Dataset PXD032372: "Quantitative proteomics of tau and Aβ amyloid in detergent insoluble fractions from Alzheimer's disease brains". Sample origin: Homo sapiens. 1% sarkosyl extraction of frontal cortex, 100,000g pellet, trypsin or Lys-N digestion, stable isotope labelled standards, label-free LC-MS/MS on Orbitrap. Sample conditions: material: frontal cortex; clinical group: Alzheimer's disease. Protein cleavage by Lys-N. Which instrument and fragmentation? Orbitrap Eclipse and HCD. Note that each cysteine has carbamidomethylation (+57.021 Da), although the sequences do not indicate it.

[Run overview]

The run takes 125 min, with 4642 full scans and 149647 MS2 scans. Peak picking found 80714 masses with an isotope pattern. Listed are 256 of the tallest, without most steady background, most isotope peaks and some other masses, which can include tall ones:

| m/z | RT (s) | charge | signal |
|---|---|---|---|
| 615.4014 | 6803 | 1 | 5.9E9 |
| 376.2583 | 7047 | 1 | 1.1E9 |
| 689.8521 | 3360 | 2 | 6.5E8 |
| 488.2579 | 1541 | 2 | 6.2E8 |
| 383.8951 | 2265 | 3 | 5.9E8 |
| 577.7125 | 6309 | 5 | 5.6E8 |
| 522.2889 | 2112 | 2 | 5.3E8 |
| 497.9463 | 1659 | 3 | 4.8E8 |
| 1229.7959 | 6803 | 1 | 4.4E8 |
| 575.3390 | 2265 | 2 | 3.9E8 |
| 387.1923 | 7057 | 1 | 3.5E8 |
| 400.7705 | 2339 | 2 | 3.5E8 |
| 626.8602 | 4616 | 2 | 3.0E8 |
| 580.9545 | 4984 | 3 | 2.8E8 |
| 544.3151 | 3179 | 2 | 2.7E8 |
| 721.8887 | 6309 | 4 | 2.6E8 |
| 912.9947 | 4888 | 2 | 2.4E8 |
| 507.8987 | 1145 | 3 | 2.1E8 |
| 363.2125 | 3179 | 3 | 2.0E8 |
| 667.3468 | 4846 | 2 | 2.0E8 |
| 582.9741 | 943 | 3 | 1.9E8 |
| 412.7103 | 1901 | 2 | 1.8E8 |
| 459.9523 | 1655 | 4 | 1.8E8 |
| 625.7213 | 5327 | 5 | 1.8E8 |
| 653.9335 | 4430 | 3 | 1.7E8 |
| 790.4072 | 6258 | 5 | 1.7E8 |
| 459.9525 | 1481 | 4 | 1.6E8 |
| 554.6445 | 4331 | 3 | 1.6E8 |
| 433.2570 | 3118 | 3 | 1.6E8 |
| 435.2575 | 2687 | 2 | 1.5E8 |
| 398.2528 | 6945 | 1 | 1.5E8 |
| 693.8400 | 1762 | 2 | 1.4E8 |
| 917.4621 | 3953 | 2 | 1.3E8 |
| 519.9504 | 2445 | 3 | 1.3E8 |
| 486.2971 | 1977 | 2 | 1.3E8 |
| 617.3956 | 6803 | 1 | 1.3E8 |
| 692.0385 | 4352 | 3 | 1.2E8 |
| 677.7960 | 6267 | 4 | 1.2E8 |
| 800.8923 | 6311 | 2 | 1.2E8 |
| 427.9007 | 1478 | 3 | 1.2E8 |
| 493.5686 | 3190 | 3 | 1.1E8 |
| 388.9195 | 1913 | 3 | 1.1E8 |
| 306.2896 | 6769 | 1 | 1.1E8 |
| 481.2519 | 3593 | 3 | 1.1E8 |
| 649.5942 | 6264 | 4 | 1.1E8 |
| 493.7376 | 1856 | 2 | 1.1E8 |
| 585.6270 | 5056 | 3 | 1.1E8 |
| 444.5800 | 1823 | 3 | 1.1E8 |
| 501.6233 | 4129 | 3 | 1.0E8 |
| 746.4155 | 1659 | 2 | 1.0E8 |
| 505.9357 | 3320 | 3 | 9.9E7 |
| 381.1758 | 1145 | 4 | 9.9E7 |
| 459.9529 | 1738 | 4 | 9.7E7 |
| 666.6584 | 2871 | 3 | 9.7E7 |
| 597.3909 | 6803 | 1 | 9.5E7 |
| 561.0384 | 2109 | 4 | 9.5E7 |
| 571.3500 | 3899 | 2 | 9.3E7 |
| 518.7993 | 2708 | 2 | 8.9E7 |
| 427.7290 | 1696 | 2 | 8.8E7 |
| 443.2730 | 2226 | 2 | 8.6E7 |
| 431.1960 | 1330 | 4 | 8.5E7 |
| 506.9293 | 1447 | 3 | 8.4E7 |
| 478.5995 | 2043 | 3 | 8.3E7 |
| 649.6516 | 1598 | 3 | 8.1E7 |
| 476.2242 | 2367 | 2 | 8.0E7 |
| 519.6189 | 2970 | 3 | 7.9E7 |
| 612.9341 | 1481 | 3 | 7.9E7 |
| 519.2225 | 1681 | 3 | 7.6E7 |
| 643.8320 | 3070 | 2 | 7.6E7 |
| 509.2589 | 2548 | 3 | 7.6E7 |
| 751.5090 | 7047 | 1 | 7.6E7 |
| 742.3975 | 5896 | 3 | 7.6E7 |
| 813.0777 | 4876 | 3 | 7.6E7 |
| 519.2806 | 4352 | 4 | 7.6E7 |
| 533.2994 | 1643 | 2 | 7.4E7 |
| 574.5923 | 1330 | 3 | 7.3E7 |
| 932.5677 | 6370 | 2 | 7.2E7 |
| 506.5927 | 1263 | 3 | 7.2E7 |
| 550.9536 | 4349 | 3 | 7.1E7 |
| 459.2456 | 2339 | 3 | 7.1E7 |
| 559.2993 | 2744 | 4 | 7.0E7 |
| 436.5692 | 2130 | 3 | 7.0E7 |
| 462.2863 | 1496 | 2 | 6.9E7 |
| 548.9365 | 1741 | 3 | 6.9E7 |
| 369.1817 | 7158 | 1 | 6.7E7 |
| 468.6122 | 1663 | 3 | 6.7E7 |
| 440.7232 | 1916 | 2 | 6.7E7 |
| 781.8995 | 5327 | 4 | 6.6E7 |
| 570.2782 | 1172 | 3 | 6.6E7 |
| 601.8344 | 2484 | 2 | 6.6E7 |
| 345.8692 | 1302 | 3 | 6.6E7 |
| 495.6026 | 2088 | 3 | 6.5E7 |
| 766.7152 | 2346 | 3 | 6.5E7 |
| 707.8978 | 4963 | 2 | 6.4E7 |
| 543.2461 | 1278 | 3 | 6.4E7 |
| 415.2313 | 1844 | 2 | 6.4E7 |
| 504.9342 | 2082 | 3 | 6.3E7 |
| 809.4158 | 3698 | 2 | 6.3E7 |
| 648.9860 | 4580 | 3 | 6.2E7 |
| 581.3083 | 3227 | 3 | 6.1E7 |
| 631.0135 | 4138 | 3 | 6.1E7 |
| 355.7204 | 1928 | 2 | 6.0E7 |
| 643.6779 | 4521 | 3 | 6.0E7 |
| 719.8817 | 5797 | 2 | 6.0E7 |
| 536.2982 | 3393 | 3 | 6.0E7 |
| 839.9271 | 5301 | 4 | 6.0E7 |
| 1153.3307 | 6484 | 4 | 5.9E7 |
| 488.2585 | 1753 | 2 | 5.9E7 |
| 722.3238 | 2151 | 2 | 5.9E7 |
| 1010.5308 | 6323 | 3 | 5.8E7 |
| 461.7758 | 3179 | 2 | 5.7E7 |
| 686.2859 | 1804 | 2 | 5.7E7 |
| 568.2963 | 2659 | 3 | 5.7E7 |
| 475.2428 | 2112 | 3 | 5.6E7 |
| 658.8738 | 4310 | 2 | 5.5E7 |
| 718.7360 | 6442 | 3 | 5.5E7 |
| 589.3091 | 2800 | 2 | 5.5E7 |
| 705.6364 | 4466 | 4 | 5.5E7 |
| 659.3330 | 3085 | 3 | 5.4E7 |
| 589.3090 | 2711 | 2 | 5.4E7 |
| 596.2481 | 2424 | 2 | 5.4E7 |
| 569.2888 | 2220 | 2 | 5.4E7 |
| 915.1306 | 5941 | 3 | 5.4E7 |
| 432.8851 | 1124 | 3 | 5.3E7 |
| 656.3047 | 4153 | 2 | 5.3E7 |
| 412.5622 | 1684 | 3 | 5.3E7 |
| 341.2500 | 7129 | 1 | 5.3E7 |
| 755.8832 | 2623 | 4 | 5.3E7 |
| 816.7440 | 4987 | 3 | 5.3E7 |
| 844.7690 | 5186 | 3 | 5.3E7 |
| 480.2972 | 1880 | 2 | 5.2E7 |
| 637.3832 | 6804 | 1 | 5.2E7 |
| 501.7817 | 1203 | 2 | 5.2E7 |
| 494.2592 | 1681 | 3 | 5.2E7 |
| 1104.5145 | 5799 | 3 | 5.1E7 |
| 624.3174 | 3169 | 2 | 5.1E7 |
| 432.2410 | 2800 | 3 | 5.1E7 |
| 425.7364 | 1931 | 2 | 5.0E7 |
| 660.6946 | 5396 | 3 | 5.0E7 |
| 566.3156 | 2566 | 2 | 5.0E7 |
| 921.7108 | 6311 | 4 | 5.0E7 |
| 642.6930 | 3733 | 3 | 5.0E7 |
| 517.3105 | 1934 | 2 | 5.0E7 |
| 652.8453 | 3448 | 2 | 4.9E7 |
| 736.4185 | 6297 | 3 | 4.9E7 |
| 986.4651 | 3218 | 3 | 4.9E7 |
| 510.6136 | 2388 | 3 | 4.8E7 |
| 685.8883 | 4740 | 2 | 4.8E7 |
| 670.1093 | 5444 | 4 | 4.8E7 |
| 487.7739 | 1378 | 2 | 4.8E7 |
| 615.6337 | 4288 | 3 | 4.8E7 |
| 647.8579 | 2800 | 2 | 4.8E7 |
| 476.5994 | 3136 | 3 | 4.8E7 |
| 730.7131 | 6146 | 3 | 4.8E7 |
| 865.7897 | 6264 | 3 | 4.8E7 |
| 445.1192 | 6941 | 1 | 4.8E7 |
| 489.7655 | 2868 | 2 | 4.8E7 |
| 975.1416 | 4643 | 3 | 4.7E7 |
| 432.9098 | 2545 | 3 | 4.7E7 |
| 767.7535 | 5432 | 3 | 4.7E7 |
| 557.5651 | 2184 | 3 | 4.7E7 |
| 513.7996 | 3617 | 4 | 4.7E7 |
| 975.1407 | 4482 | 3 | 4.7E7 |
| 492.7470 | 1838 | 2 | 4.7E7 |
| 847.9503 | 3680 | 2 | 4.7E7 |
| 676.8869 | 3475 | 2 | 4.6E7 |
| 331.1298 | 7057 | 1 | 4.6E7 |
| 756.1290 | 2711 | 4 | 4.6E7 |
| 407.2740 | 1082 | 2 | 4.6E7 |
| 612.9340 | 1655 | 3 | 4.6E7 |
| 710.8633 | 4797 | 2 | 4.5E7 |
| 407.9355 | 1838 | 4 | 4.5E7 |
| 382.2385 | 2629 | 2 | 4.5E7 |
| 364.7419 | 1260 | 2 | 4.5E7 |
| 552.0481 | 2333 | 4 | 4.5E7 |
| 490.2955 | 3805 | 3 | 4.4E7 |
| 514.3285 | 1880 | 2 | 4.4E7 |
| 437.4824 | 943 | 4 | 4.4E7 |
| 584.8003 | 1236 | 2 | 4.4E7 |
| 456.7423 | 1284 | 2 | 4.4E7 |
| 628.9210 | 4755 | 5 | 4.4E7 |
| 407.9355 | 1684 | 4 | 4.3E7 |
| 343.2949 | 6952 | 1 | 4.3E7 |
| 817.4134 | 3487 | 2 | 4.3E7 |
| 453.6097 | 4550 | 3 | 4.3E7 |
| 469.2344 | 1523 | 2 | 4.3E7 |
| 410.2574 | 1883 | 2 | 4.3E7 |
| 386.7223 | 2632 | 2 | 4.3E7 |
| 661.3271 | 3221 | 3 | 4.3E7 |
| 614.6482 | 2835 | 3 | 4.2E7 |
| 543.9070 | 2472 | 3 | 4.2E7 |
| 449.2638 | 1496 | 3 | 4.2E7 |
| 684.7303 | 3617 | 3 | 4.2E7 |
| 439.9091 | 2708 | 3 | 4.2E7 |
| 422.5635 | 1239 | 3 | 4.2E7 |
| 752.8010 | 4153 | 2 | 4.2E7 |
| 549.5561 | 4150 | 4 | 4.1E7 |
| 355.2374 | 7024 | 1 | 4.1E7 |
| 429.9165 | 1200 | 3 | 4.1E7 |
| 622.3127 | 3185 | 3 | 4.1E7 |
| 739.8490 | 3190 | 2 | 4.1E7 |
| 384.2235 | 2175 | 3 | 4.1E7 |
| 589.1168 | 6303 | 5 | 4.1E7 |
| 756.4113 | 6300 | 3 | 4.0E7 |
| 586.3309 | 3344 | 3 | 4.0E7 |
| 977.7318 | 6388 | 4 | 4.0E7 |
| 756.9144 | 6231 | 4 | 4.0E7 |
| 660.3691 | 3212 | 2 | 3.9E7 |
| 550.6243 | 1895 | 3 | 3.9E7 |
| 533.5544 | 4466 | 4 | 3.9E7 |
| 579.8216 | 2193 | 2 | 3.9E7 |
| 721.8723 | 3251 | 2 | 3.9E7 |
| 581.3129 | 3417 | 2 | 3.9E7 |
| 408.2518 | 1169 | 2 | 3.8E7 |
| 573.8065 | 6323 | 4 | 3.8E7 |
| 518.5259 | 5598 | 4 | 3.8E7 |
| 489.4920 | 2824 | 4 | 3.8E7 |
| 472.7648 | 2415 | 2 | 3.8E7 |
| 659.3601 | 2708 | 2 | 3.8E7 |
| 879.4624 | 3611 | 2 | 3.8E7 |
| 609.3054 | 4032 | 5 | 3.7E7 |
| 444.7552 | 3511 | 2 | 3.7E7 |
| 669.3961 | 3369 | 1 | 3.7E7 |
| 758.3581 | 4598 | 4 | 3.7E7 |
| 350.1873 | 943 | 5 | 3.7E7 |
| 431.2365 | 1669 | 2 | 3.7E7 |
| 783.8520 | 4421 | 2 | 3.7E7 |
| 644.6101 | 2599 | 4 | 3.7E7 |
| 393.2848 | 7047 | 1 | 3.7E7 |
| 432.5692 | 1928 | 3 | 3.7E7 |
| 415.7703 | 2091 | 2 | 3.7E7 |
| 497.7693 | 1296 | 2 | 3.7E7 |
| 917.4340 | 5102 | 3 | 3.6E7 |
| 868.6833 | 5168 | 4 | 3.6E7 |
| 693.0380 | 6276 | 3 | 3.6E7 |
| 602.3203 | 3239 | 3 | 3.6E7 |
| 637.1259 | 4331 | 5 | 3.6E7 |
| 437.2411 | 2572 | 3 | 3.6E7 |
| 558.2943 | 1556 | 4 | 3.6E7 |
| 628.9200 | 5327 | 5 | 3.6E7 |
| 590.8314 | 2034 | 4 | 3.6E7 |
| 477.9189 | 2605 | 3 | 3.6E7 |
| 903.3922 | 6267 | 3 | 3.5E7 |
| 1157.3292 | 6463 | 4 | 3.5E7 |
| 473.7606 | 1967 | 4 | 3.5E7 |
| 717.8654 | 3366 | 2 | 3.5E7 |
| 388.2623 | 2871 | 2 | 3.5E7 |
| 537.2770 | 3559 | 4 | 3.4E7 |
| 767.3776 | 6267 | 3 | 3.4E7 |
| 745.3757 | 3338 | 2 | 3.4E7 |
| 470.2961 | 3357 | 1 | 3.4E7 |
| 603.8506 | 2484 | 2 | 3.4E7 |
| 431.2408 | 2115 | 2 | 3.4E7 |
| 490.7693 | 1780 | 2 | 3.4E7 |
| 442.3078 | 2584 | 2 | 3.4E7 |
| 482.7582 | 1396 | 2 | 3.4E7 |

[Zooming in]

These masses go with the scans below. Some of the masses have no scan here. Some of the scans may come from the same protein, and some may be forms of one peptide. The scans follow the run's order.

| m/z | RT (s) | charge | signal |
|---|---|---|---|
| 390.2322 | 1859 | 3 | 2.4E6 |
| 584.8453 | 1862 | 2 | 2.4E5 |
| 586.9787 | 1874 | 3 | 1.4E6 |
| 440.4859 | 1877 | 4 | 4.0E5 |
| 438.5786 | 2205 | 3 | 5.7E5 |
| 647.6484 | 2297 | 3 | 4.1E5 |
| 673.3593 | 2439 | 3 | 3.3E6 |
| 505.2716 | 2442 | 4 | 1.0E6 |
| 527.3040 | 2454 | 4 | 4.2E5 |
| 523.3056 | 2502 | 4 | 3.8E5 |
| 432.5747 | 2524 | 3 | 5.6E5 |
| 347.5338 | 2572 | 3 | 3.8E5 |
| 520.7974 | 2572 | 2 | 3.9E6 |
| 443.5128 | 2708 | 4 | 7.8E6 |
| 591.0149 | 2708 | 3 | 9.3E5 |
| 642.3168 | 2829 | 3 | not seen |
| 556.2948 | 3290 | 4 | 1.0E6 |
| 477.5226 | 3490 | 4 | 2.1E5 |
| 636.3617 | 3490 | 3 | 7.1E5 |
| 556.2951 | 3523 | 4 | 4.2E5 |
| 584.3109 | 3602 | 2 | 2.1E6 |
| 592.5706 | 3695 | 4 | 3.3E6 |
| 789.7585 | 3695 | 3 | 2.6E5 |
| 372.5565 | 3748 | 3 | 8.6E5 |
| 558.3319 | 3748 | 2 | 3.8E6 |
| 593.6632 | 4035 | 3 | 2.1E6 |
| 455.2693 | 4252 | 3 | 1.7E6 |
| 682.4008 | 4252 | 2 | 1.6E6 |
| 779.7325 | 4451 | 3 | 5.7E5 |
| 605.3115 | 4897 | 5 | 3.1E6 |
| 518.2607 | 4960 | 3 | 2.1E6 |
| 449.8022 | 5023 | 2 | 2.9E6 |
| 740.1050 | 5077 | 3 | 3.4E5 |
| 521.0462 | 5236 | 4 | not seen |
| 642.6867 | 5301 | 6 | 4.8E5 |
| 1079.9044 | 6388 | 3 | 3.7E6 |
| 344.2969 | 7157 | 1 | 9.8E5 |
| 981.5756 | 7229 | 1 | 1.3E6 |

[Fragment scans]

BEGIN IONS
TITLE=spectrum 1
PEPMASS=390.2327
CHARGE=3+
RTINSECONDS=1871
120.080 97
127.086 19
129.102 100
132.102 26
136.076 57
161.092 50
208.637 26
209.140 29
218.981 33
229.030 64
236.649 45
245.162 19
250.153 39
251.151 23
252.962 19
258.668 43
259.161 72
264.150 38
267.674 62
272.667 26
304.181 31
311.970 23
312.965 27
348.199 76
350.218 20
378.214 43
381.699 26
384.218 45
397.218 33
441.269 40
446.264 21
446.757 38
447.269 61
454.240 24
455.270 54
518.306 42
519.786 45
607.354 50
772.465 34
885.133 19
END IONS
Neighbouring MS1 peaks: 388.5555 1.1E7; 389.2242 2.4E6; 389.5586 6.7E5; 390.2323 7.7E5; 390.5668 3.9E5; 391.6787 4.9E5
Candidates:
1. KKGFTPLHVAA (prob. 99%)
Source protein: Ankyrin-2 (ANK2, Q01484) (or a close relative)
Identified fragments: 120.080 imm(F) | 129.102 b2^2 | 161.092 y2 | 272.667 b5-H2O^2 | 304.181 y6^2 | 348.199 int PLH | 350.218 int LHV | 397.218 y4 | 446.264 b8-H2O^2 | 446.757 b8-NH3^2 | 447.269 int PLHV | 455.270 b8^2 | 518.306 int PLHVA | 607.354 y6 | 772.465 b7

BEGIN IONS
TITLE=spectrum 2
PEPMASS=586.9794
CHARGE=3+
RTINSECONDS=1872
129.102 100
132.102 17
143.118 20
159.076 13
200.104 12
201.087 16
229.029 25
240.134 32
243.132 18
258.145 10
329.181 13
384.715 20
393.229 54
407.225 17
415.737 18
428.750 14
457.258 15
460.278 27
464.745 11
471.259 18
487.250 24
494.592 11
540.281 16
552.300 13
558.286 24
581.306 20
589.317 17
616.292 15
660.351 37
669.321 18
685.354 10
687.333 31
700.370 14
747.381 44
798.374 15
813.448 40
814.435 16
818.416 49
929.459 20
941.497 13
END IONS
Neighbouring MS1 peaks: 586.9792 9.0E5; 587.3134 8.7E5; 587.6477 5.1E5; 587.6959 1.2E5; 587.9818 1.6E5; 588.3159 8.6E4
Candidates:
1. KQKEEGLQASAEKAEL (prob. 99%)
Source protein: Ankyrin-2 (ANK2, Q01484)
Identified fragments: 132.102 y1 | 159.076 int AS | 200.104 int QA | 201.087 int AE | 240.134 b2-NH3 | 243.132 y2-H2O | 258.145 int KE | 329.181 int AEK | 407.225 b7^2 | 460.278 y4 | 464.745 y9-H2O^2 | 471.259 b8^2 | 581.306 prec-NH3^3 | 589.317 y5 | 660.351 y6 | 700.370 b6 | 747.381 y7 | 813.448 b7 | 818.416 y8 | 929.459 y9-NH3 | 941.497 b8

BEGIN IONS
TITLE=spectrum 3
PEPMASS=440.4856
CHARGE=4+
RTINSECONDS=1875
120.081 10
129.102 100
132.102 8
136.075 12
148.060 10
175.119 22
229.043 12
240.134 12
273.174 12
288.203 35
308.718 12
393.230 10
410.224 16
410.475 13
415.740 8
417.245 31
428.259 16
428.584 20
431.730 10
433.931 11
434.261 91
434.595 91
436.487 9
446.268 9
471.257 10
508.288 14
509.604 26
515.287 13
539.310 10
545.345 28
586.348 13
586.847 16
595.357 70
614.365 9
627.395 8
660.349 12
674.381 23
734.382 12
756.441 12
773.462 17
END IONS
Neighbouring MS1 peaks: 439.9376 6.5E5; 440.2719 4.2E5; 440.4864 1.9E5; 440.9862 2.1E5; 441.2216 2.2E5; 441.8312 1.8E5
Same neutral mass as scan 2, at another charge and at about the same time. Recurring here: that scan's b8^2, y1 and y6.
Candidates:
1. KQKEEGLQASAEKAEL (prob. 60%)
Source protein: Ankyrin-2 (ANK2, Q01484), if the peptide is right
Identified fragments: 120.081 b2-H2O^2 | 132.102 y1 | 240.134 b2-NH3 | 471.257 b8^2 | 660.349 y6

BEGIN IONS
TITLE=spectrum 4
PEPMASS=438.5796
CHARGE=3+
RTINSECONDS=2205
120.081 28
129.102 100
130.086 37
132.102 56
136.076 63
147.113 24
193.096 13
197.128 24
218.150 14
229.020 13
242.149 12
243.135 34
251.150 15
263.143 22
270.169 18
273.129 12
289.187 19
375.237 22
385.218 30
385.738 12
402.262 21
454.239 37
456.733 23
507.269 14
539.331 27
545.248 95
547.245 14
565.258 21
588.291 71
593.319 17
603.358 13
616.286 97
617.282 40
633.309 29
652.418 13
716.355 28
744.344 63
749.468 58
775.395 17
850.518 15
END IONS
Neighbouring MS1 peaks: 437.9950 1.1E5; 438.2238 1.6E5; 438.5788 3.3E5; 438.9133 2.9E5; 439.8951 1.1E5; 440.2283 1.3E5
Candidates:
1. KN[Deamidated]GYTPLHIAAK (prob. 95%)
Source protein: Ankyrin-2 (ANK2, Q01484) (or a close relative)
Identified fragments: 129.102 y1-H2O | 130.086 y1-NH3 | 136.076 imm(Y) | 147.113 y1 | 218.150 y2 | 270.169 y5^2 | 289.187 y3 | 375.237 y7^2 | 456.733 b8^2 | 539.331 y5 | 547.245 b5-H2O | 565.258 b5 | 593.319 y11^2 | 603.358 int PLHIAA | 652.418 y6 | 749.468 y7 | 775.395 b7 | 850.518 y8

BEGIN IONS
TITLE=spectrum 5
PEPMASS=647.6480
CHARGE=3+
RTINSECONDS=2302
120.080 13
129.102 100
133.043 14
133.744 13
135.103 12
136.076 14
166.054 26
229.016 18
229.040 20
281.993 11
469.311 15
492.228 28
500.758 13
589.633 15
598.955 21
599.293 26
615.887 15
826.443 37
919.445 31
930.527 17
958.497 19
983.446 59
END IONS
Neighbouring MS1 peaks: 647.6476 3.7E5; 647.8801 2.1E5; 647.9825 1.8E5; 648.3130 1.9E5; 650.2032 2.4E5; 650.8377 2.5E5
Candidates:
1. KVRDTTQEPCGRLSFM[Oxidation] (prob. 60%)
Source protein: Ankyrin-2 (ANK2, Q01484), if the peptide is right
Identified fragments: 120.080 imm(F) | 133.043 imm(C(cam)) | 166.054 y1 | 492.228 y8^2 | 599.293 b10-H2O^2 | 919.445 y8-CH4SO | 958.497 b8 | 983.446 y8

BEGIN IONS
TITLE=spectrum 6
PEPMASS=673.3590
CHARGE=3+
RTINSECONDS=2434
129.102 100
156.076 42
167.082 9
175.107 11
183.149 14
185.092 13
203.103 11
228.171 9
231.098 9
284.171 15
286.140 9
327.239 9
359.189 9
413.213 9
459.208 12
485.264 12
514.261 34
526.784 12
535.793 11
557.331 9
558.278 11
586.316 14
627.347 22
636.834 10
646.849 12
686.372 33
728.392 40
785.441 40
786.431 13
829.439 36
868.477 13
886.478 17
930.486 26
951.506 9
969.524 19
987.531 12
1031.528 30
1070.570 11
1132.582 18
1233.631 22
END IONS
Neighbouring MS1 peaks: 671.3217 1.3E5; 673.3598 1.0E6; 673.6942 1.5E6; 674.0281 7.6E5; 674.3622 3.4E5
Candidates:
1. KVVTEEVTTTTTTITEKH (prob. 99%)
Source protein: Ankyrin-2 (ANK2, Q01484)
Identified fragments: 156.076 y1 | 175.107 int TT-CO | 185.092 int TT-H2O | 203.103 int TT | 228.171 b2 | 231.098 int TE | 284.171 y2 | 327.239 b3 | 359.189 int TEK | 413.213 y3 | 459.208 int VTEE | 485.264 b9-H2O^2 | 514.261 y4 | 535.793 b10-H2O^2 | 557.331 b5 | 558.278 y10-NH3^2 | 586.316 b11-H2O^2 | 627.347 y5 | 636.834 b12-H2O^2 | 686.372 b6 | 728.392 y6 | 785.441 b7 | 829.439 y7 | 868.477 b8-H2O | 886.478 b8 | 930.486 y8 | 969.524 b9-H2O | 987.531 b9 | 1031.528 y9 | 1070.570 b10-H2O | 1132.582 y10 | 1233.631 y11

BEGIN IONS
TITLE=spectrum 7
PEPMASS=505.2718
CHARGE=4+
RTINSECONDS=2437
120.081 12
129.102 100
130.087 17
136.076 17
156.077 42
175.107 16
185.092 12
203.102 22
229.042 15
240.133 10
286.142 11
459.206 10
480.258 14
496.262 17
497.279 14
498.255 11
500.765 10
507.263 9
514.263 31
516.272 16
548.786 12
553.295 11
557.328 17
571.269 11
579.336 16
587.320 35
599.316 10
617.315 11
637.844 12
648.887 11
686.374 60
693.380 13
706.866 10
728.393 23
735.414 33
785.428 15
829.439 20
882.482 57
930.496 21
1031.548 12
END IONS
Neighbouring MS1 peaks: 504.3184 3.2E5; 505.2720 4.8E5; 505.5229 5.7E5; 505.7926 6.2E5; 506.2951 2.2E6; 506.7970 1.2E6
Same neutral mass as scan 6, in a different charge state and at about the same time. Recurring here: that scan's b6, b7, y1, y4, y6, y7, y8 and y9.
Candidates:
1. KVVTEEVTTTTTTITEKH (prob. 99%)
Source protein: Ankyrin-2 (ANK2, Q01484)
Identified fragments: 156.077 y1 | 459.206 int VTEE | 500.765 prec-H2O^4 | 507.263 y9-H2O^2 | 514.263 y4 | 516.272 y9^2 | 557.328 b5 | 617.315 y11^2 | 686.374 b6 | 728.393 y6 | 785.428 b7 | 829.439 y7 | 930.496 y8 | 1031.548 y9

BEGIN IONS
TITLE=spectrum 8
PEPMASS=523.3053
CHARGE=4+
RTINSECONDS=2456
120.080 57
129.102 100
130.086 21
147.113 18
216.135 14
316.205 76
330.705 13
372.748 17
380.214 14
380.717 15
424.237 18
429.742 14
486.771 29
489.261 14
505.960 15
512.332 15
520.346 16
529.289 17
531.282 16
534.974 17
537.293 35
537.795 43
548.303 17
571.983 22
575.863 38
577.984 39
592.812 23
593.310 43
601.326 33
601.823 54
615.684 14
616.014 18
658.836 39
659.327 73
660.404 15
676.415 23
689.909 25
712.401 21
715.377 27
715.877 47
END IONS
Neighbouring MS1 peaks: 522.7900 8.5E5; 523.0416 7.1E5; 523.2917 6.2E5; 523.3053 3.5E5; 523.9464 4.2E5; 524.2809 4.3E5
Candidates:
1. KRIRVGLQAQPMHSELVK (prob. 90%)
Source protein: Ankyrin-2 (ANK2, Q01484)
Identified fragments: 129.102 y1-H2O | 130.086 y1-NH3 | 147.113 y1 | 505.960 b13^3 | 534.974 b14^3 | 575.863 b10^2 | 577.984 b15^3 | 615.684 b16^3 | 616.014 b16^3 isotope | 689.909 b12^2 | 712.401 y6

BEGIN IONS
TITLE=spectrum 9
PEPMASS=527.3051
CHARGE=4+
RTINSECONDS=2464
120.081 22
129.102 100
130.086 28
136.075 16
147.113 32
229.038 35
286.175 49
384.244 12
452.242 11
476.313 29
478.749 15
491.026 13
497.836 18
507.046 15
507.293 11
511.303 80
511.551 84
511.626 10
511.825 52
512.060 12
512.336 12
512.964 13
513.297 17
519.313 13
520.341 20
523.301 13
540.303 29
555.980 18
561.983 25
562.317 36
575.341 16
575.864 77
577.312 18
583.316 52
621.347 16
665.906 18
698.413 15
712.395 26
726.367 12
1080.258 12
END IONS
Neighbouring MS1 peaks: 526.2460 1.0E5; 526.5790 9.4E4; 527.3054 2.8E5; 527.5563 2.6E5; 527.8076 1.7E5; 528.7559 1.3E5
Relative to scan 8, this peptide measures about 16.00 Da heavier. The peaks in common include scan 8's b10^2, y1 and y6. Shifted by that mass, divided by the ion's charge: that scan's b14^3 to 540.303, b15^3 to 583.316.
Candidates:
1. KRIRVGLQAQPM[Oxidation]HSELVK (prob. 90%)
Source protein: Ankyrin-2 (ANK2, Q01484)
Identified fragments: 129.102 y1-H2O | 130.086 y1-NH3 | 147.113 y1 | 384.244 b10^3 | 476.313 b8^2 | 478.749 y8^2 | 511.303 prec-CH4SO^4 | 511.551 prec-CH4SO^4 isotope | 511.825 b9^2 | 540.303 b14^3 | 575.341 y5 | 575.864 b10^2 | 583.316 b15^3 | 712.395 y6

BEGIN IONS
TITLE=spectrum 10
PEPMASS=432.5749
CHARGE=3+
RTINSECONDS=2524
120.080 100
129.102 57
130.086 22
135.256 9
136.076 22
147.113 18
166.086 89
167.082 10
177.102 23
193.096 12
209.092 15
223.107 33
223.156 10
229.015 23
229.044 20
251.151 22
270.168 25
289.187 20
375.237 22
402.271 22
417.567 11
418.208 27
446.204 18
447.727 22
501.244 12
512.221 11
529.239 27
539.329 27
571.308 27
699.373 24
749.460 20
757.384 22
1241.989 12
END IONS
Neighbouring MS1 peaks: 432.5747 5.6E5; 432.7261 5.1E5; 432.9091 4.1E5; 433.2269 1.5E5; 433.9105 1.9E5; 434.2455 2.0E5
Relative to scan 4, this peptide measures about 18.01 Da lighter. Shared peaks include that scan's y1, y3, y5, y5^2, y7 and y7^2. Shifted by that mass, divided by the ion's charge: that scan's b7 to 757.384, b8^2 to 447.727.
Candidates:
1. KN[Ammonia-loss]GYTPLHIAAK (prob. 75%)
Source protein: Ankyrin-2 (ANK2, Q01484) (or a close relative), if the peptide is right
Identified fragments: 129.102 y1-H2O | 130.086 y1-NH3 | 136.076 imm(Y) | 147.113 y1 | 209.092 b2-NH3 | 270.168 y5^2 | 289.187 y3 | 375.237 y7^2 | 402.271 y4 | 418.208 a4 | 446.204 b4 | 447.727 b8^2 | 529.239 b5-H2O | 539.329 y5 | 749.460 y7 | 757.384 b7

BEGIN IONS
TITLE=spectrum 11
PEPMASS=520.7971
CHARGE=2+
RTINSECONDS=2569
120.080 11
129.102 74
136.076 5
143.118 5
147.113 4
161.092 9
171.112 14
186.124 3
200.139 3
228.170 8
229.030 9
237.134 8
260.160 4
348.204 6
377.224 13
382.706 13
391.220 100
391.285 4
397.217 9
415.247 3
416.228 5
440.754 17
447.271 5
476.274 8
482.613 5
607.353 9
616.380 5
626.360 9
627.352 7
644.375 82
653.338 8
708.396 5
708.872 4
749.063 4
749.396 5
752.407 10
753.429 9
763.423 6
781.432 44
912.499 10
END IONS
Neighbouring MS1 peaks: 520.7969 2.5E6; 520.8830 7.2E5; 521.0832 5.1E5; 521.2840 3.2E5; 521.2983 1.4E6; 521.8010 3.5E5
Compared with scan 1, the neutral mass is about 128.10 Da lighter. Shared peaks include scan 1's y2, y4 and y6. Shifted by that mass, divided by the ion's charge: scan 1's b7 to 644.375 (b6 here), b8^2 to 391.220 (b7^2 here).
Candidates:
1. KGFTPLHVAA (prob. 99%)
Source protein: Ankyrin-2 (ANK2, Q01484) (or a close relative)
Identified fragments: 120.080 imm(F) | 143.118 int VA-CO | 161.092 y2 | 171.112 int VA | 186.124 b2 | 237.134 int HV | 260.160 y3 | 348.204 int PLH | 382.706 b7-NH3^2 | 391.220 b7^2 | 397.217 y4 | 416.228 b4-H2O | 440.754 b8^2 | 447.271 int PLHV | 476.274 b9^2 | 607.353 y6 | 616.380 a6 | 626.360 b6-H2O | 627.352 b6-NH3 | 644.375 b6 | 708.396 y7 | 763.423 b7-H2O | 781.432 b7 | 912.499 y9

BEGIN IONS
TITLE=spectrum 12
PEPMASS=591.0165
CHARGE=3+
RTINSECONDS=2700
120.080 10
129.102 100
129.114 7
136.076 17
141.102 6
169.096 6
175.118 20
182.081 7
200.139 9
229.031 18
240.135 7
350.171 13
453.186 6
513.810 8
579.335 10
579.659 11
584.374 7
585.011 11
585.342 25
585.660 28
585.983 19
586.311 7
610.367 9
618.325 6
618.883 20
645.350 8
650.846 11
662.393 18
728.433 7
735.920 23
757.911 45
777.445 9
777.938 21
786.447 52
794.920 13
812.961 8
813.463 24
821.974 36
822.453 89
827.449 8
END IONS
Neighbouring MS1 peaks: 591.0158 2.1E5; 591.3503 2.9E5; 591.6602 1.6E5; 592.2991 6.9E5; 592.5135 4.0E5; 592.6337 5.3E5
Candidates:
1. KATFSPIVTLEPRRR (prob. 99%)
Source protein: Ankyrin-2 (ANK2, Q01484)
Identified fragments: 120.080 imm(F) | 129.114 imm(R) | 175.118 y1 | 200.139 b2 | 513.810 y8^2 | 584.374 y4 | 585.011 prec-H2O^3 | 585.342 prec-NH3^3 | 610.367 y10-NH3^2 | 618.883 y10^2 | 662.393 y11^2 | 735.920 y12^2 | 777.445 y13-H2O^2 | 777.938 y13-NH3^2 | 786.447 y13^2 | 812.961 y14-H2O^2 | 813.463 y14-NH3^2 | 821.974 y14^2

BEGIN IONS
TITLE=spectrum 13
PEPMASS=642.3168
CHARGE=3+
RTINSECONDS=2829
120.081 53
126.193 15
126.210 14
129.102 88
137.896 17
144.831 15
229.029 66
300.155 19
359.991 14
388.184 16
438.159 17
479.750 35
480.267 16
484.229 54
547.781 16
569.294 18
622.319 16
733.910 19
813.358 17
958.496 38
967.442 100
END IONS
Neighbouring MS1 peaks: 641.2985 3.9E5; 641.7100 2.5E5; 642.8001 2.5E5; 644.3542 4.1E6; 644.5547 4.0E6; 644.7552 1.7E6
Candidates:
1. KVRDTTQEPCGRLSFM (prob. 60%)
Source protein: Ankyrin-2 (ANK2, Q01484), if the peptide is right
Identified fragments: 120.081 imm(F) | 479.750 b8^2 | 484.229 y8^2 | 958.496 b8 | 967.442 y8

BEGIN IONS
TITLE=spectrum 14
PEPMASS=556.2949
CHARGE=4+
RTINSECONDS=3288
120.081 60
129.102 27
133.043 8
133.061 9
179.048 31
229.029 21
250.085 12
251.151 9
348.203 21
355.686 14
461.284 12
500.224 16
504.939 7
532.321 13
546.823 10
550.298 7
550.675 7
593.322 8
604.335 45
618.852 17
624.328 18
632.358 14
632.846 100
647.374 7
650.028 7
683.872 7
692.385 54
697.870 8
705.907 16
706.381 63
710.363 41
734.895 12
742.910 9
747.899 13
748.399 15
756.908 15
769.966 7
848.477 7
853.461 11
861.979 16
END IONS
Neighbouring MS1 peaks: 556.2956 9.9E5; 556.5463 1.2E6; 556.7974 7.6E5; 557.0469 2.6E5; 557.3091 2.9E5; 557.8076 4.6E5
Candidates:
1. KRANPNARALN[Deamidated]GFTPLHIAC (prob. 85%)
Source protein: Ankyrin-2 (ANK2, Q01484)
Identified fragments: 120.081 imm(F) | 133.043 imm(C(cam)) | 179.048 y1 | 250.085 y2 | 251.151 int LH | 348.203 int PLH | 355.686 y6^2 | 461.284 int PLHI | 500.224 y4 | 504.939 b14^3 | 532.321 int PLHIA | 546.823 b10^2 | 604.335 b11^2 | 624.328 b12-NH3^2 | 632.846 b12^2 | 697.870 b13-NH3^2 | 706.381 b13^2 | 710.363 y6 | 747.899 b14-H2O^2 | 748.399 b14-H2O^2 isotope | 756.908 b14^2 | 853.461 b16-NH3^2 | 861.979 b16^2

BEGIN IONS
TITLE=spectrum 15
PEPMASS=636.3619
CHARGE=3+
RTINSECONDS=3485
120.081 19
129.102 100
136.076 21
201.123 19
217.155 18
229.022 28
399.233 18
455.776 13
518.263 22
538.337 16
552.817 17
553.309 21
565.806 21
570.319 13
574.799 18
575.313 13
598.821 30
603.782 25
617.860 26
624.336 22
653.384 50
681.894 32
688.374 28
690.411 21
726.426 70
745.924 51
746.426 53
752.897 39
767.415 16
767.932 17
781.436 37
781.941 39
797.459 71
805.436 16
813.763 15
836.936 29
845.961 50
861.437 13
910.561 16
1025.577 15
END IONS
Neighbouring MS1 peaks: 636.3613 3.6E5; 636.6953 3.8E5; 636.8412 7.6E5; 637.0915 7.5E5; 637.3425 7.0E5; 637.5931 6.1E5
Candidates:
1. KKGNTALHIASLAGQAEVV (prob. 90%)
Source protein: Ankyrin-2 (ANK2, Q01484) (or a close relative)
Identified fragments: 129.102 b2^2 | 217.155 y2 | 552.817 b11-NH3^2 | 617.860 b12^2 | 653.384 b13^2 | 681.894 b14^2 | 745.924 b15^2 | 746.426 b15^2 isotope | 781.436 b16^2 | 781.941 b16^2 isotope | 845.961 b17^2

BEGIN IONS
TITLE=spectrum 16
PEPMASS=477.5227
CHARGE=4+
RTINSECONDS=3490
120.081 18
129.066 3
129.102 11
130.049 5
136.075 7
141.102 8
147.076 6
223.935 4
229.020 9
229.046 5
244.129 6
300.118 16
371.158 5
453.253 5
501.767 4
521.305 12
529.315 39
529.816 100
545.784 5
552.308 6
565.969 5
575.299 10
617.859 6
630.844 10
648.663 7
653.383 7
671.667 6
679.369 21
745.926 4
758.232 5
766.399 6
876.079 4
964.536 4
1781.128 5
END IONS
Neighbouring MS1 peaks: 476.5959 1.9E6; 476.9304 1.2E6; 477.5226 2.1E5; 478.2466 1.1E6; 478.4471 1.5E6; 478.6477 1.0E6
The same neutral mass as scan 15, in a different charge state and at about the same time. Recurring here: that scan's b2^2, b12^2, b13^2 and b15^2.
Candidates:
1. KKGNTALHIASLAGQAEVV (prob. 90%)
Source protein: Ankyrin-2 (ANK2, Q01484) (or a close relative)
Identified fragments: 129.102 b2^2 | 521.305 b16^3 | 529.315 b5 | 617.859 b12^2 | 653.383 b13^2 | 745.926 b15^2

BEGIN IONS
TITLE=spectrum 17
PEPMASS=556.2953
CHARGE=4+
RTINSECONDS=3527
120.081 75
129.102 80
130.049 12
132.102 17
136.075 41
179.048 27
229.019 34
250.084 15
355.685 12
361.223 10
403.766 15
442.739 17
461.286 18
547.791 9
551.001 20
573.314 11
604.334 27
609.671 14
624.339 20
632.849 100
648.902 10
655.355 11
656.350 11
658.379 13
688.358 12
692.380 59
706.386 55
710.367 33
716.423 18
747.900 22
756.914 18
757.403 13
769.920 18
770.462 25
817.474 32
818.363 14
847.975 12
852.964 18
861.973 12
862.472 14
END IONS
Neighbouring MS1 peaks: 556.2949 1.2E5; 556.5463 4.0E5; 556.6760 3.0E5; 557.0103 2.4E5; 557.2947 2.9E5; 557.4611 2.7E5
Same precursor as scan 14, but 4 min later. Shared peaks include scan 14's b12^2, b13^2, b14^2, b16^2, y1, y2, y6 and y6^2.
Candidates:
1. KRANPNARALN[Deamidated]GFTPLHIAC (prob. 60%)
2. KRANPN[Deamidated]ARALNGFTPLHIAC (prob. 15%)
3. KRAN[Deamidated]PNARALNGFTPLHIAC (prob. 10%)
Too few site-determining ions to place the modification firmly.
Source protein: Ankyrin-2 (ANK2, Q01484)
Identified fragments (best match): 120.081 imm(F) | 179.048 y1 | 250.084 y2 | 355.685 y6^2 | 461.286 int PLHI | 604.334 b11^2 | 624.339 b12-NH3^2 | 632.849 b12^2 | 658.379 b18^3 | 706.386 b13^2 | 710.367 y6 | 747.900 b14-H2O^2 | 756.914 b14^2 | 852.964 b16-H2O^2 | 861.973 b16^2 | 862.472 b16^2 isotope

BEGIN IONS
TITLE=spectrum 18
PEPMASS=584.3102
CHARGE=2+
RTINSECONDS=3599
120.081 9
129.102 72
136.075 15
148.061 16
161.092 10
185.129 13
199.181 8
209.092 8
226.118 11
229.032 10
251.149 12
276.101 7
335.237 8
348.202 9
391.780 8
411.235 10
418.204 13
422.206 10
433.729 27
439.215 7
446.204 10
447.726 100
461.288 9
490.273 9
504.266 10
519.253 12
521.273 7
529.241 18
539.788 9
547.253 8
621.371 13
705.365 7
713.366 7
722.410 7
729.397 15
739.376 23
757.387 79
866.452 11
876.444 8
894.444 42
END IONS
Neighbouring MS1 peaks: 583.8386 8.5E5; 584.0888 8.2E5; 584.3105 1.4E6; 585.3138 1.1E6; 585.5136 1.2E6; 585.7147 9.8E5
Candidates:
1. KN[Ammonia-loss]GYTPLHIAA (prob. 75%)
Source protein: Ankyrin-2 (ANK2, Q01484) (or a close relative), if the peptide is right
Identified fragments: 136.075 imm(Y) | 161.092 y2 | 185.129 int IA | 209.092 b2-NH3 | 226.118 b2 | 251.149 int LH | 348.202 int PLH | 411.235 y4 | 439.215 b8-NH3^2 | 446.204 b4 | 447.726 b8^2 | 461.288 int PLHI | 504.266 b9^2 | 519.253 a5 | 529.241 b5-H2O | 539.788 b10^2 | 547.253 b5 | 621.371 y6 | 722.410 y7 | 729.397 a7 | 739.376 b7-H2O | 757.387 b7 | 866.452 a8 | 876.444 b8-H2O | 894.444 b8

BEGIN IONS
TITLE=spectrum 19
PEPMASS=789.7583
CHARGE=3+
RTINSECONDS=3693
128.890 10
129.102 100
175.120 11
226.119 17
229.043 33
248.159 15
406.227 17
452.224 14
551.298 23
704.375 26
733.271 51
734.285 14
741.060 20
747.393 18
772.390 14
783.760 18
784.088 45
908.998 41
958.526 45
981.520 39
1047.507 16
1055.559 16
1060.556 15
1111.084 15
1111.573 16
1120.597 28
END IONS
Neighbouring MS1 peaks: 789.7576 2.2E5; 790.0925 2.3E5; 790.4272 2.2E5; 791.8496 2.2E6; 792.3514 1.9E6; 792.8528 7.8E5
Candidates:
1. KEGHVGLVQELLGRGSSVDSATK (prob. 90%)
Source protein: Ankyrin-2 (ANK2, Q01484)
Identified fragments: 129.102 y1-H2O | 248.159 y2 | 406.227 y4 | 452.224 b4 | 551.298 b5 | 704.375 b7-NH3 | 783.760 prec-H2O^3 | 784.088 prec-NH3^3 | 908.998 y18^2 | 958.526 y19^2 | 981.520 b19^2 | 1047.507 y11-NH3 | 1055.559 y21^2 | 1060.556 b21^2 | 1111.084 b22^2 | 1111.573 y22-NH3^2

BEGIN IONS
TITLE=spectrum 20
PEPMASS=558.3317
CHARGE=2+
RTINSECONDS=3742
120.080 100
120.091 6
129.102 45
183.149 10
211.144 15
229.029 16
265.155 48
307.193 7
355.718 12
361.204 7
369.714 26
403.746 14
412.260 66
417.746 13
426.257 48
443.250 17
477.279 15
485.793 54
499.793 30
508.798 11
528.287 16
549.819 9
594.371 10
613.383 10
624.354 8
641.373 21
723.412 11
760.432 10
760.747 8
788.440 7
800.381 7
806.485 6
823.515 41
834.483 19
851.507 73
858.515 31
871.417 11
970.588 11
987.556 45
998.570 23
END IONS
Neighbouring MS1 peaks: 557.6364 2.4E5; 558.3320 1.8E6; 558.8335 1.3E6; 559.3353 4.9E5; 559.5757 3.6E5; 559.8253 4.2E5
Candidates:
1. KENRLPLFV (prob. 99%)
Source protein: Ankyrin-2 (ANK2, Q01484)
Identified fragments: 120.080 imm(F) | 183.149 int LP-CO | 211.144 int LP | 265.155 y2 | 361.204 b6-NH3^2 | 369.714 b6^2 | 417.746 b7-NH3^2 | 426.257 b7^2 | 499.793 b8^2 | 528.287 b4 | 549.819 prec-NH3^2 | 624.354 b5-NH3 | 641.373 b5 | 823.515 a7 | 834.483 b7-NH3 | 851.507 b7 | 858.515 y7 | 987.556 y8 | 998.570 b8

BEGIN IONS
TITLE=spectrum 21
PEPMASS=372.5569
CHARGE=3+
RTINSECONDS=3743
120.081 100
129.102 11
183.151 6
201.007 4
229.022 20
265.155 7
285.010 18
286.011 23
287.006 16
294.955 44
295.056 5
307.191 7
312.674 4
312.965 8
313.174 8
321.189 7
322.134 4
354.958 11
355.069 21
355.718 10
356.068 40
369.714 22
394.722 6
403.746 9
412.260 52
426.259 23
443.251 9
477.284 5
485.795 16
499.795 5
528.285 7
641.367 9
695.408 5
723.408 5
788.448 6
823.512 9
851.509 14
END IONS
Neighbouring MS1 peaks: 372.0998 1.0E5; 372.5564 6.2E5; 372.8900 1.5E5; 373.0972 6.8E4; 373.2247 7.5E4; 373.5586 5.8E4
The same neutral mass as scan 20, in a different charge state and at about the same time. Recurring here: that scan's b4, b5, b6^2, b7, b7^2, b8^2 and y2.
Candidates:
1. KENRLPLFV (prob. 99%)
Source protein: Ankyrin-2 (ANK2, Q01484)
Identified fragments: 120.081 imm(F) | 265.155 y2 | 312.674 b5-NH3^2 | 321.189 b5^2 | 369.714 b6^2 | 426.259 b7^2 | 499.795 b8^2 | 528.285 b4 | 641.367 b5 | 823.512 a7 | 851.509 b7

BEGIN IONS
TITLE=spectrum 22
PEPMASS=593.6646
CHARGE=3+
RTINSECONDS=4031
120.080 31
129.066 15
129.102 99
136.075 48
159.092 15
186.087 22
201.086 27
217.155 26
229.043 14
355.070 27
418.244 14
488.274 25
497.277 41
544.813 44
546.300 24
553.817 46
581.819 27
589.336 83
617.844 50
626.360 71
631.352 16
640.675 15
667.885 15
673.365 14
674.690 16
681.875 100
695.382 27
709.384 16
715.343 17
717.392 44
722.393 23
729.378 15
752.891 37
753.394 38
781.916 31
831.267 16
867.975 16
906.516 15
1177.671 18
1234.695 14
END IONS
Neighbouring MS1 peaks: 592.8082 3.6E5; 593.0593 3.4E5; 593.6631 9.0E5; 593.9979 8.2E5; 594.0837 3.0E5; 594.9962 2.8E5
Relative to scan 16, this peptide measures about 128.09 Da lighter. Shifted by that mass, divided by the ion's charge: that scan's b12^2 to 553.817 (b11^2 here), b13^2 to 589.336 (b12^2 here), b15^2 to 681.875 (b14^2 here).
Candidates:
1. KGNTALHIASLAGQAEVV (prob. 99%)
Source protein: Ankyrin-2 (ANK2, Q01484) (or a close relative)
Identified fragments: 129.066 int AG | 186.087 int GQ | 201.086 int AE | 217.155 y2 | 418.244 b8^2 | 488.274 b10-H2O^2 | 497.277 b10^2 | 544.813 b11-H2O^2 | 553.817 b11^2 | 589.336 b12^2 | 617.844 b13^2 | 673.365 b14-NH3^2 | 681.875 b14^2 | 717.392 b15^2 | 722.393 b7 | 781.916 b16^2 | 906.516 b9 | 1177.671 b12 | 1234.695 b13

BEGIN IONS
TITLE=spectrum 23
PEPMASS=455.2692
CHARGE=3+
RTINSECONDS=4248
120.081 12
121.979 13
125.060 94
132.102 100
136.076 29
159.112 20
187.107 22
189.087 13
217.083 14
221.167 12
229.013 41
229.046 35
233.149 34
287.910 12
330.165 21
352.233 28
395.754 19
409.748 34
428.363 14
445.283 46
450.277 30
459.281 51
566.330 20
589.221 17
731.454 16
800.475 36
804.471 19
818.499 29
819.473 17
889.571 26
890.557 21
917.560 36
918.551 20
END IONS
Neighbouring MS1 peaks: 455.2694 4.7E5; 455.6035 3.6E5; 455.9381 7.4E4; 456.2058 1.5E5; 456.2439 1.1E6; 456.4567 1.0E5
Candidates:
1. KRLGYISVVDTL (prob. 90%)
Source protein: Ankyrin-2 (ANK2, Q01484)
Identified fragments: 132.102 y1 | 136.076 imm(Y) | 159.112 int SV-CO | 187.107 int SV | 189.087 int DT-CO | 217.083 int DT | 233.149 y2 | 330.165 y3-H2O | 409.748 b7^2 | 450.277 b8-H2O^2 | 459.281 b8^2 | 566.330 b10^2 | 731.454 b6 | 800.475 b7-H2O | 917.560 b8

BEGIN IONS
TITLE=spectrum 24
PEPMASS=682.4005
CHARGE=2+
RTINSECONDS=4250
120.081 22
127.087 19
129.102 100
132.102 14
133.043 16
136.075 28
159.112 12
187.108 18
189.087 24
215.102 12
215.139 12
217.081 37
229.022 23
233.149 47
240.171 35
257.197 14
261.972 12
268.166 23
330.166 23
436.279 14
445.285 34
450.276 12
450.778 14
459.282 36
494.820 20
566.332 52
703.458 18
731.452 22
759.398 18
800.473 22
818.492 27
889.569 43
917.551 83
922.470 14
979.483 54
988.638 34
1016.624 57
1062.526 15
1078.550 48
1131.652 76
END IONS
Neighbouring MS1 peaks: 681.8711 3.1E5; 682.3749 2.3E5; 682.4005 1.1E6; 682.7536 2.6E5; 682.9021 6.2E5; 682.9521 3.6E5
The same neutral mass as scan 23, in a different charge state and at about the same time. The peaks in common include that scan's b6, b8, b8^2, b10^2, y1 and y2.
Candidates:
1. KRLGYISVVDTL (prob. 99%)
Source protein: Ankyrin-2 (ANK2, Q01484)
Identified fragments: 132.102 y1 | 136.075 imm(Y) | 159.112 int SV-CO | 187.108 int SV | 189.087 int DT-CO | 215.102 int VD | 215.139 y2-H2O | 217.081 int DT | 233.149 y2 | 330.166 y3-H2O | 450.276 b8-H2O^2 | 459.282 b8^2 | 566.332 b10^2 | 703.458 a6 | 731.452 b6 | 800.473 b7-H2O | 818.492 b7 | 917.551 b8 | 1016.624 b9 | 1131.652 b10

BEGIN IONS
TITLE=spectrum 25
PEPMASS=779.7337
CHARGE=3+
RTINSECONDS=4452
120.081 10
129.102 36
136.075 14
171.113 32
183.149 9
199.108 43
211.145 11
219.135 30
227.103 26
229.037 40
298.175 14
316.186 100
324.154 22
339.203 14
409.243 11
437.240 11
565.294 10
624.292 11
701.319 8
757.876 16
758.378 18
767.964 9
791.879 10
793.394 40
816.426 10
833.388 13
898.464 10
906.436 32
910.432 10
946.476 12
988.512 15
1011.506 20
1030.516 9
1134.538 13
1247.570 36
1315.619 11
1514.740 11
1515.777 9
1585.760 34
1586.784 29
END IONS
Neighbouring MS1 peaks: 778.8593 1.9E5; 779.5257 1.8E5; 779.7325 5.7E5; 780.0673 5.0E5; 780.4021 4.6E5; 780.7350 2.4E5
Candidates:
1. KKGSSEESLGEDPGLAPEPLPTV (prob. 90%)
Source protein: Ankyrin-2 (ANK2, Q01484)
Identified fragments: 129.102 b2^2 | 171.113 int LG | 183.149 int PL-CO | 199.108 int PT | 211.145 int PL | 219.135 y2 | 227.103 int PE | 298.175 y3-H2O | 316.186 y3 | 324.154 int PEP | 339.203 int PGLA | 409.243 int PLPT | 437.240 int PEPL | 565.294 int PGLAPE | 624.292 b12^2 | 701.319 b14^2 | 757.876 b15^2 | 758.378 b15^2 isotope | 793.394 b16^2 | 833.388 b8 | 906.436 b18^2 | 946.476 b9 | 1011.506 b20^2 | 1247.570 b12 | 1514.740 b15 | 1585.760 b16

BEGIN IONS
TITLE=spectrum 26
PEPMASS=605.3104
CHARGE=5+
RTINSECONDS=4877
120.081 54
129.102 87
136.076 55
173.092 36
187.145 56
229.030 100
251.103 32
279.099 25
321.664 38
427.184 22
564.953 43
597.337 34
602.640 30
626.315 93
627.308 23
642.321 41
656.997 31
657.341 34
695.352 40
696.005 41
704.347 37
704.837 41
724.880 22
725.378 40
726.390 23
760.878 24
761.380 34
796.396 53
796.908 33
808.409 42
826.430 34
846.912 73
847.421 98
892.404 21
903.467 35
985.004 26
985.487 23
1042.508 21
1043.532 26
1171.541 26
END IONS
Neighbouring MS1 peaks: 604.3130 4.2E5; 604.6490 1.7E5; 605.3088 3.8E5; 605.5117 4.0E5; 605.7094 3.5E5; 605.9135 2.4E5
Candidates:
1. KAPVDDVTLDYLTALHVAAHCGHYRVT (prob. 90%)
Source protein: Ankyrin-2 (ANK2, Q01484)
Identified fragments: 136.076 imm(Y) | 173.092 int TA | 251.103 int DY-CO | 279.099 int DY | 427.184 int PVDD | 564.953 y15^3 | 602.640 y16^3 | 626.315 b6 | 627.308 y11-NH3^2 | 656.997 y17^3 | 657.341 y5-H2O | 695.352 y18^3 | 704.347 y12^2 | 725.378 b7 | 760.878 y13^2 | 761.380 y13^2 isotope | 796.396 y14^2 | 808.409 b8-H2O | 826.430 b8 | 846.912 y15^2 | 847.421 y15^2 isotope | 892.404 y7 | 903.467 y16^2 | 985.004 y17^2 | 1042.508 y18^2 | 1171.541 y10

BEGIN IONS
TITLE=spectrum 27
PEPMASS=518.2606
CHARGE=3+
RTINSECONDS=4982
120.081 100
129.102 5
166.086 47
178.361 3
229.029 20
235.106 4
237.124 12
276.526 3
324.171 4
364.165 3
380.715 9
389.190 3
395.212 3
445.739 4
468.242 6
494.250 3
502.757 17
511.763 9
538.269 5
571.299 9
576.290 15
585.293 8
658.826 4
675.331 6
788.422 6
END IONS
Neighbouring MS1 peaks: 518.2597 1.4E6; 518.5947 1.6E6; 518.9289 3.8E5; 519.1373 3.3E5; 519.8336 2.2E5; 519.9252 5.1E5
Candidates:
1. KSGQHHIFSFFAF (prob. 99%)
Source protein: Ankyrin-2 (ANK2, Q01484)
Identified fragments: 120.081 imm(F) | 166.086 y1 | 235.106 int FS | 237.124 y2 | 468.242 b8^2 | 502.757 b9-H2O^2 | 511.763 b9^2 | 538.269 b5 | 576.290 b10-H2O^2 | 585.293 b10^2 | 658.826 b11^2 | 675.331 b6 | 788.422 b7

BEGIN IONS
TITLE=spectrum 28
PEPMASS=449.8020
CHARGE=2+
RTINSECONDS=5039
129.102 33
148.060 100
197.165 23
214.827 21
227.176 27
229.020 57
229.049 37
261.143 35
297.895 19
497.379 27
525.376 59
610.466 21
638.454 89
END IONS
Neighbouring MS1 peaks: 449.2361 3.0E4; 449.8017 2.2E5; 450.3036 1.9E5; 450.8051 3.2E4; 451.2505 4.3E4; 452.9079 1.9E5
Candidates:
1. KVALLLLE (prob. 45%)
2. KIALVILE (prob. 45%)
More than one sequence is compatible with the scan.
Source protein: Ankyrin-2 (ANK2, Q01484) (or a close relative), if the peptide is right
Identified fragments (best match): 148.060 y1 | 227.176 int LL | 261.143 y2 | 497.379 a5 | 525.376 b5 | 610.466 a6 | 638.454 b6

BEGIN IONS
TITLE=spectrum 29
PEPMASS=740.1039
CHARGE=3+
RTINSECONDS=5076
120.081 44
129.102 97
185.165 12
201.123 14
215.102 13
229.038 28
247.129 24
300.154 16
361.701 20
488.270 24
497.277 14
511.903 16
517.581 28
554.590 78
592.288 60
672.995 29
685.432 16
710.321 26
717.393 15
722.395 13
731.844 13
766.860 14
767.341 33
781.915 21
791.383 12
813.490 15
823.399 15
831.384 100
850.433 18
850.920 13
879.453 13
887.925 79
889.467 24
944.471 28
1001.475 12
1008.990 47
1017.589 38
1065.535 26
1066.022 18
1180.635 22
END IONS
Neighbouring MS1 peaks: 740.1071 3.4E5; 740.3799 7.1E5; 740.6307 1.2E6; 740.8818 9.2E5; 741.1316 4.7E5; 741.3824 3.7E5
Against scan 22, the neutral mass is about 439.32 Da heavier. The peaks in common include that scan's b7, b10^2, b15^2 and b16^2.
Candidates:
1. KGNTALHIASLAGQAEVVKVLV (prob. 60%)
Source protein: Ankyrin-2 (ANK2, Q01484) (or a close relative), if the peptide is right
Identified fragments: 361.701 b7^2 | 488.270 b10-H2O^2 | 497.277 b10^2 | 717.393 b15^2 | 722.395 b7 | 781.915 b16^2

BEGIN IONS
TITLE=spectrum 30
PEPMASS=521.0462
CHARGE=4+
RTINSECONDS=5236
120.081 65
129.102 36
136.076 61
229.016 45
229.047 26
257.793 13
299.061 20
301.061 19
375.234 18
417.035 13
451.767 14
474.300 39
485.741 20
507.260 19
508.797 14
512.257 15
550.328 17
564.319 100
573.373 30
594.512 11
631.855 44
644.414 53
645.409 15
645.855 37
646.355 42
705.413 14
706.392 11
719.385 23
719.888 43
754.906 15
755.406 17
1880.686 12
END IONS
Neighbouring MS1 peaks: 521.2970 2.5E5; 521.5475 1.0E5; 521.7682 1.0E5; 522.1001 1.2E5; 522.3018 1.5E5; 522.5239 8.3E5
Candidates:
1. RIITRDFPQYFAVVSRI (prob. 90%)
Source protein: Ankyrin-2 (ANK2, Q01484)
Identified fragments: 120.081 imm(F) | 136.076 imm(Y) | 375.234 y3 | 451.767 b7^2 | 474.300 y4 | 564.319 b9^2 | 573.373 y5 | 644.414 y6 | 645.855 b10^2 | 646.355 b10^2 isotope | 719.385 b11^2 | 754.906 b12^2 | 755.406 b12^2 isotope

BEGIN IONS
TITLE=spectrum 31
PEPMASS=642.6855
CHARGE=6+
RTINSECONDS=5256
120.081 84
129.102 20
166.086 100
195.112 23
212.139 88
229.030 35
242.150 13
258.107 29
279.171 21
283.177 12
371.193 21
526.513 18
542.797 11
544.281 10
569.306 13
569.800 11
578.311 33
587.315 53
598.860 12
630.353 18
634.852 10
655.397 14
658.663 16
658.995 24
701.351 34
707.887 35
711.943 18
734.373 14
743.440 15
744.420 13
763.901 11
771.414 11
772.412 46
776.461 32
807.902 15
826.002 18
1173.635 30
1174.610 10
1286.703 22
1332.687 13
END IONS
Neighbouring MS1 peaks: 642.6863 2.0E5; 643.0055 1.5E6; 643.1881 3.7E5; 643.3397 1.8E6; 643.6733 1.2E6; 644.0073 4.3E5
Candidates:
1. KTRDGLTPLHCAARSGHDQVVELLLERGAPLLART (prob. 60%)
Source protein: Ankyrin-2 (ANK2, Q01484), if the peptide is right
Identified fragments: 212.139 b2-H2O | 598.860 y11^2 | 655.397 y12^2 | 658.663 b18^3 | 658.995 b18^3 isotope | 701.351 b19^3 | 711.943 y13^2 | 734.373 b20^3 | 776.461 y14^2 | 826.002 y15^2 | 1286.703 y24^2 | 1332.687 b12-H2O

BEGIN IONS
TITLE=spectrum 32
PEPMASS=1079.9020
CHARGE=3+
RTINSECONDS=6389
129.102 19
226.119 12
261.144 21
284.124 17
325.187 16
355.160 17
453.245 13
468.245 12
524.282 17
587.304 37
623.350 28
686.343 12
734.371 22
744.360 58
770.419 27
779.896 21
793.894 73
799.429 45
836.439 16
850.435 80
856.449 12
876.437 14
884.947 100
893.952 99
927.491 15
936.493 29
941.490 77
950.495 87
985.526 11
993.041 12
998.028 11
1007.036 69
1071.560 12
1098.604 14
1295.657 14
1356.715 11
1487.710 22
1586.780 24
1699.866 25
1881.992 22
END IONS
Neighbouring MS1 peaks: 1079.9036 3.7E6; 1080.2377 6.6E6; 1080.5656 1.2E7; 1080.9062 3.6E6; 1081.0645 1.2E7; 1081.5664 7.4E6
Candidates:
1. KQDSNLIGPEGGVLSSTVVPQVQAVFPEGALT (prob. 60%)
Source protein: Ankyrin-2 (ANK2, Q01484), if the peptide is right
Identified fragments: 284.124 int GPE | 325.187 int VPQ | 355.160 b3-NH3 | 453.245 int PQVQ | 468.245 b9-H2O^2 | 524.282 int PQVQA | 587.304 y6 | 623.350 int PQVQAV | 686.343 b6 | 734.371 y7 | 799.429 b7 | 856.449 b8 | 941.490 b19^2 | 1295.657 b13 | 1356.715 y13 | 1881.992 b19
Another precursor seems to contribute: KIETELRDICNDVLSLLE/2 at m/z 1080.56, with 261.144 y2 | 985.526 b8 | 1487.710 b12 | 1586.780 b13 | 1699.866 b14

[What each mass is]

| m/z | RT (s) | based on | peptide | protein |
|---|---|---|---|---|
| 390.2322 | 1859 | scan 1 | KKGFTPLHVAA | ANK2 (or a close relative) |
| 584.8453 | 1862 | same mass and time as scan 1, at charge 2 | KKGFTPLHVAA | ANK2 (or a close relative) |
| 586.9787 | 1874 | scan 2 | KQKEEGLQASAEKAEL | ANK2 |
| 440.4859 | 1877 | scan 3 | KQKEEGLQASAEKAEL (uncertain) | ANK2, if the peptide is right |
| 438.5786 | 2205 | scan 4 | KN[Deamidated]GYTPLHIAAK | ANK2 (or a close relative) |
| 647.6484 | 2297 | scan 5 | KVRDTTQEPCGRLSFM[Oxidation] (uncertain) | ANK2, if the peptide is right |
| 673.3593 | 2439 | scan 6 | KVVTEEVTTTTTTITEKH | ANK2 |
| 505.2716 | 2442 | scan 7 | KVVTEEVTTTTTTITEKH | ANK2 |
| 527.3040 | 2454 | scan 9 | KRIRVGLQAQPM[Oxidation]HSELVK | ANK2 |
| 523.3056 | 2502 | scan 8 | KRIRVGLQAQPMHSELVK | ANK2 |
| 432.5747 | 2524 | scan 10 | KN[Ammonia-loss]GYTPLHIAAK (uncertain) | ANK2 (or a close relative), if the peptide is right |
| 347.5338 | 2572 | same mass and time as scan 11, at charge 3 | KGFTPLHVAA | ANK2 (or a close relative) |
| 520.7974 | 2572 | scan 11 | KGFTPLHVAA | ANK2 (or a close relative) |
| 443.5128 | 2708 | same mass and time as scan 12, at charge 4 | KATFSPIVTLEPRRR | ANK2 |
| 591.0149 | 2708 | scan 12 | KATFSPIVTLEPRRR | ANK2 |
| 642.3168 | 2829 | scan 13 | KVRDTTQEPCGRLSFM (uncertain) | ANK2, if the peptide is right |
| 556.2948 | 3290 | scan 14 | KRANPNARALN[Deamidated]GFTPLHIAC | ANK2 |
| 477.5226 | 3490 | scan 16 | KKGNTALHIASLAGQAEVV | ANK2 (or a close relative) |
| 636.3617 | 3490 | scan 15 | KKGNTALHIASLAGQAEVV | ANK2 (or a close relative) |
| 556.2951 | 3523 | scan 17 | KRANPNARALN[Deamidated]GFTPLHIAC (site uncertain) | ANK2 |
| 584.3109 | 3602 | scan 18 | KN[Ammonia-loss]GYTPLHIAA (uncertain) | ANK2 (or a close relative), if the peptide is right |
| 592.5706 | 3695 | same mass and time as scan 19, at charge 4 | KEGHVGLVQELLGRGSSVDSATK | ANK2 |
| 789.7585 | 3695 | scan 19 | KEGHVGLVQELLGRGSSVDSATK | ANK2 |
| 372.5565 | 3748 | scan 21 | KENRLPLFV | ANK2 |
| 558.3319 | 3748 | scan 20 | KENRLPLFV | ANK2 |
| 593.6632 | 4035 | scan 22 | KGNTALHIASLAGQAEVV | ANK2 (or a close relative) |
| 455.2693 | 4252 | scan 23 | KRLGYISVVDTL | ANK2 |
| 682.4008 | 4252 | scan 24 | KRLGYISVVDTL | ANK2 |
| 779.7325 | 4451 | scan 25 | KKGSSEESLGEDPGLAPEPLPTV | ANK2 |
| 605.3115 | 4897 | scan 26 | KAPVDDVTLDYLTALHVAAHCGHYRVT | ANK2 |
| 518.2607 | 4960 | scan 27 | KSGQHHIFSFFAF | ANK2 |
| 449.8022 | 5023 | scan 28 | KVALLLLE (only a guess) | ANK2 (or a close relative), if the peptide is right |
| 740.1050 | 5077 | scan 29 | KGNTALHIASLAGQAEVVKVLV (uncertain) | ANK2 (or a close relative), if the peptide is right |
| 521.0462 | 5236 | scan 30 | RIITRDFPQYFAVVSRI | ANK2 |
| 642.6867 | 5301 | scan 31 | KTRDGLTPLHCAARSGHDQVVELLLERGAPLLART (uncertain) | ANK2, if the peptide is right |
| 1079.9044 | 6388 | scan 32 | KQDSNLIGPEGGVLSSTVVPQVQAVFPEGALT (uncertain) | ANK2, if the peptide is right |
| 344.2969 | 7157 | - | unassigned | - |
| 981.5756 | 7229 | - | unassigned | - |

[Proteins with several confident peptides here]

- Scans 1, 2, 4, 6, 7, 8, 9, 11, 12, 14, 15, 16, 17, 19, 20, 21, 22, 23, 24, 25, 26, 27 and 30: 17 peptides of Ankyrin-2 (ANK2, Q01484). These scans cover residues 73-113, 355-381, 387-406, 561-571, 627-638, 802-831, 1141-1157, 1190-1207, 1213-1227, 1394-1415 and 1713-1751 of its 3957 residues. 5 of the peptides could also come from a close relative. Scans 3, 5, 10, 13, 18, 28, 29, 31 and 32 may belong here too.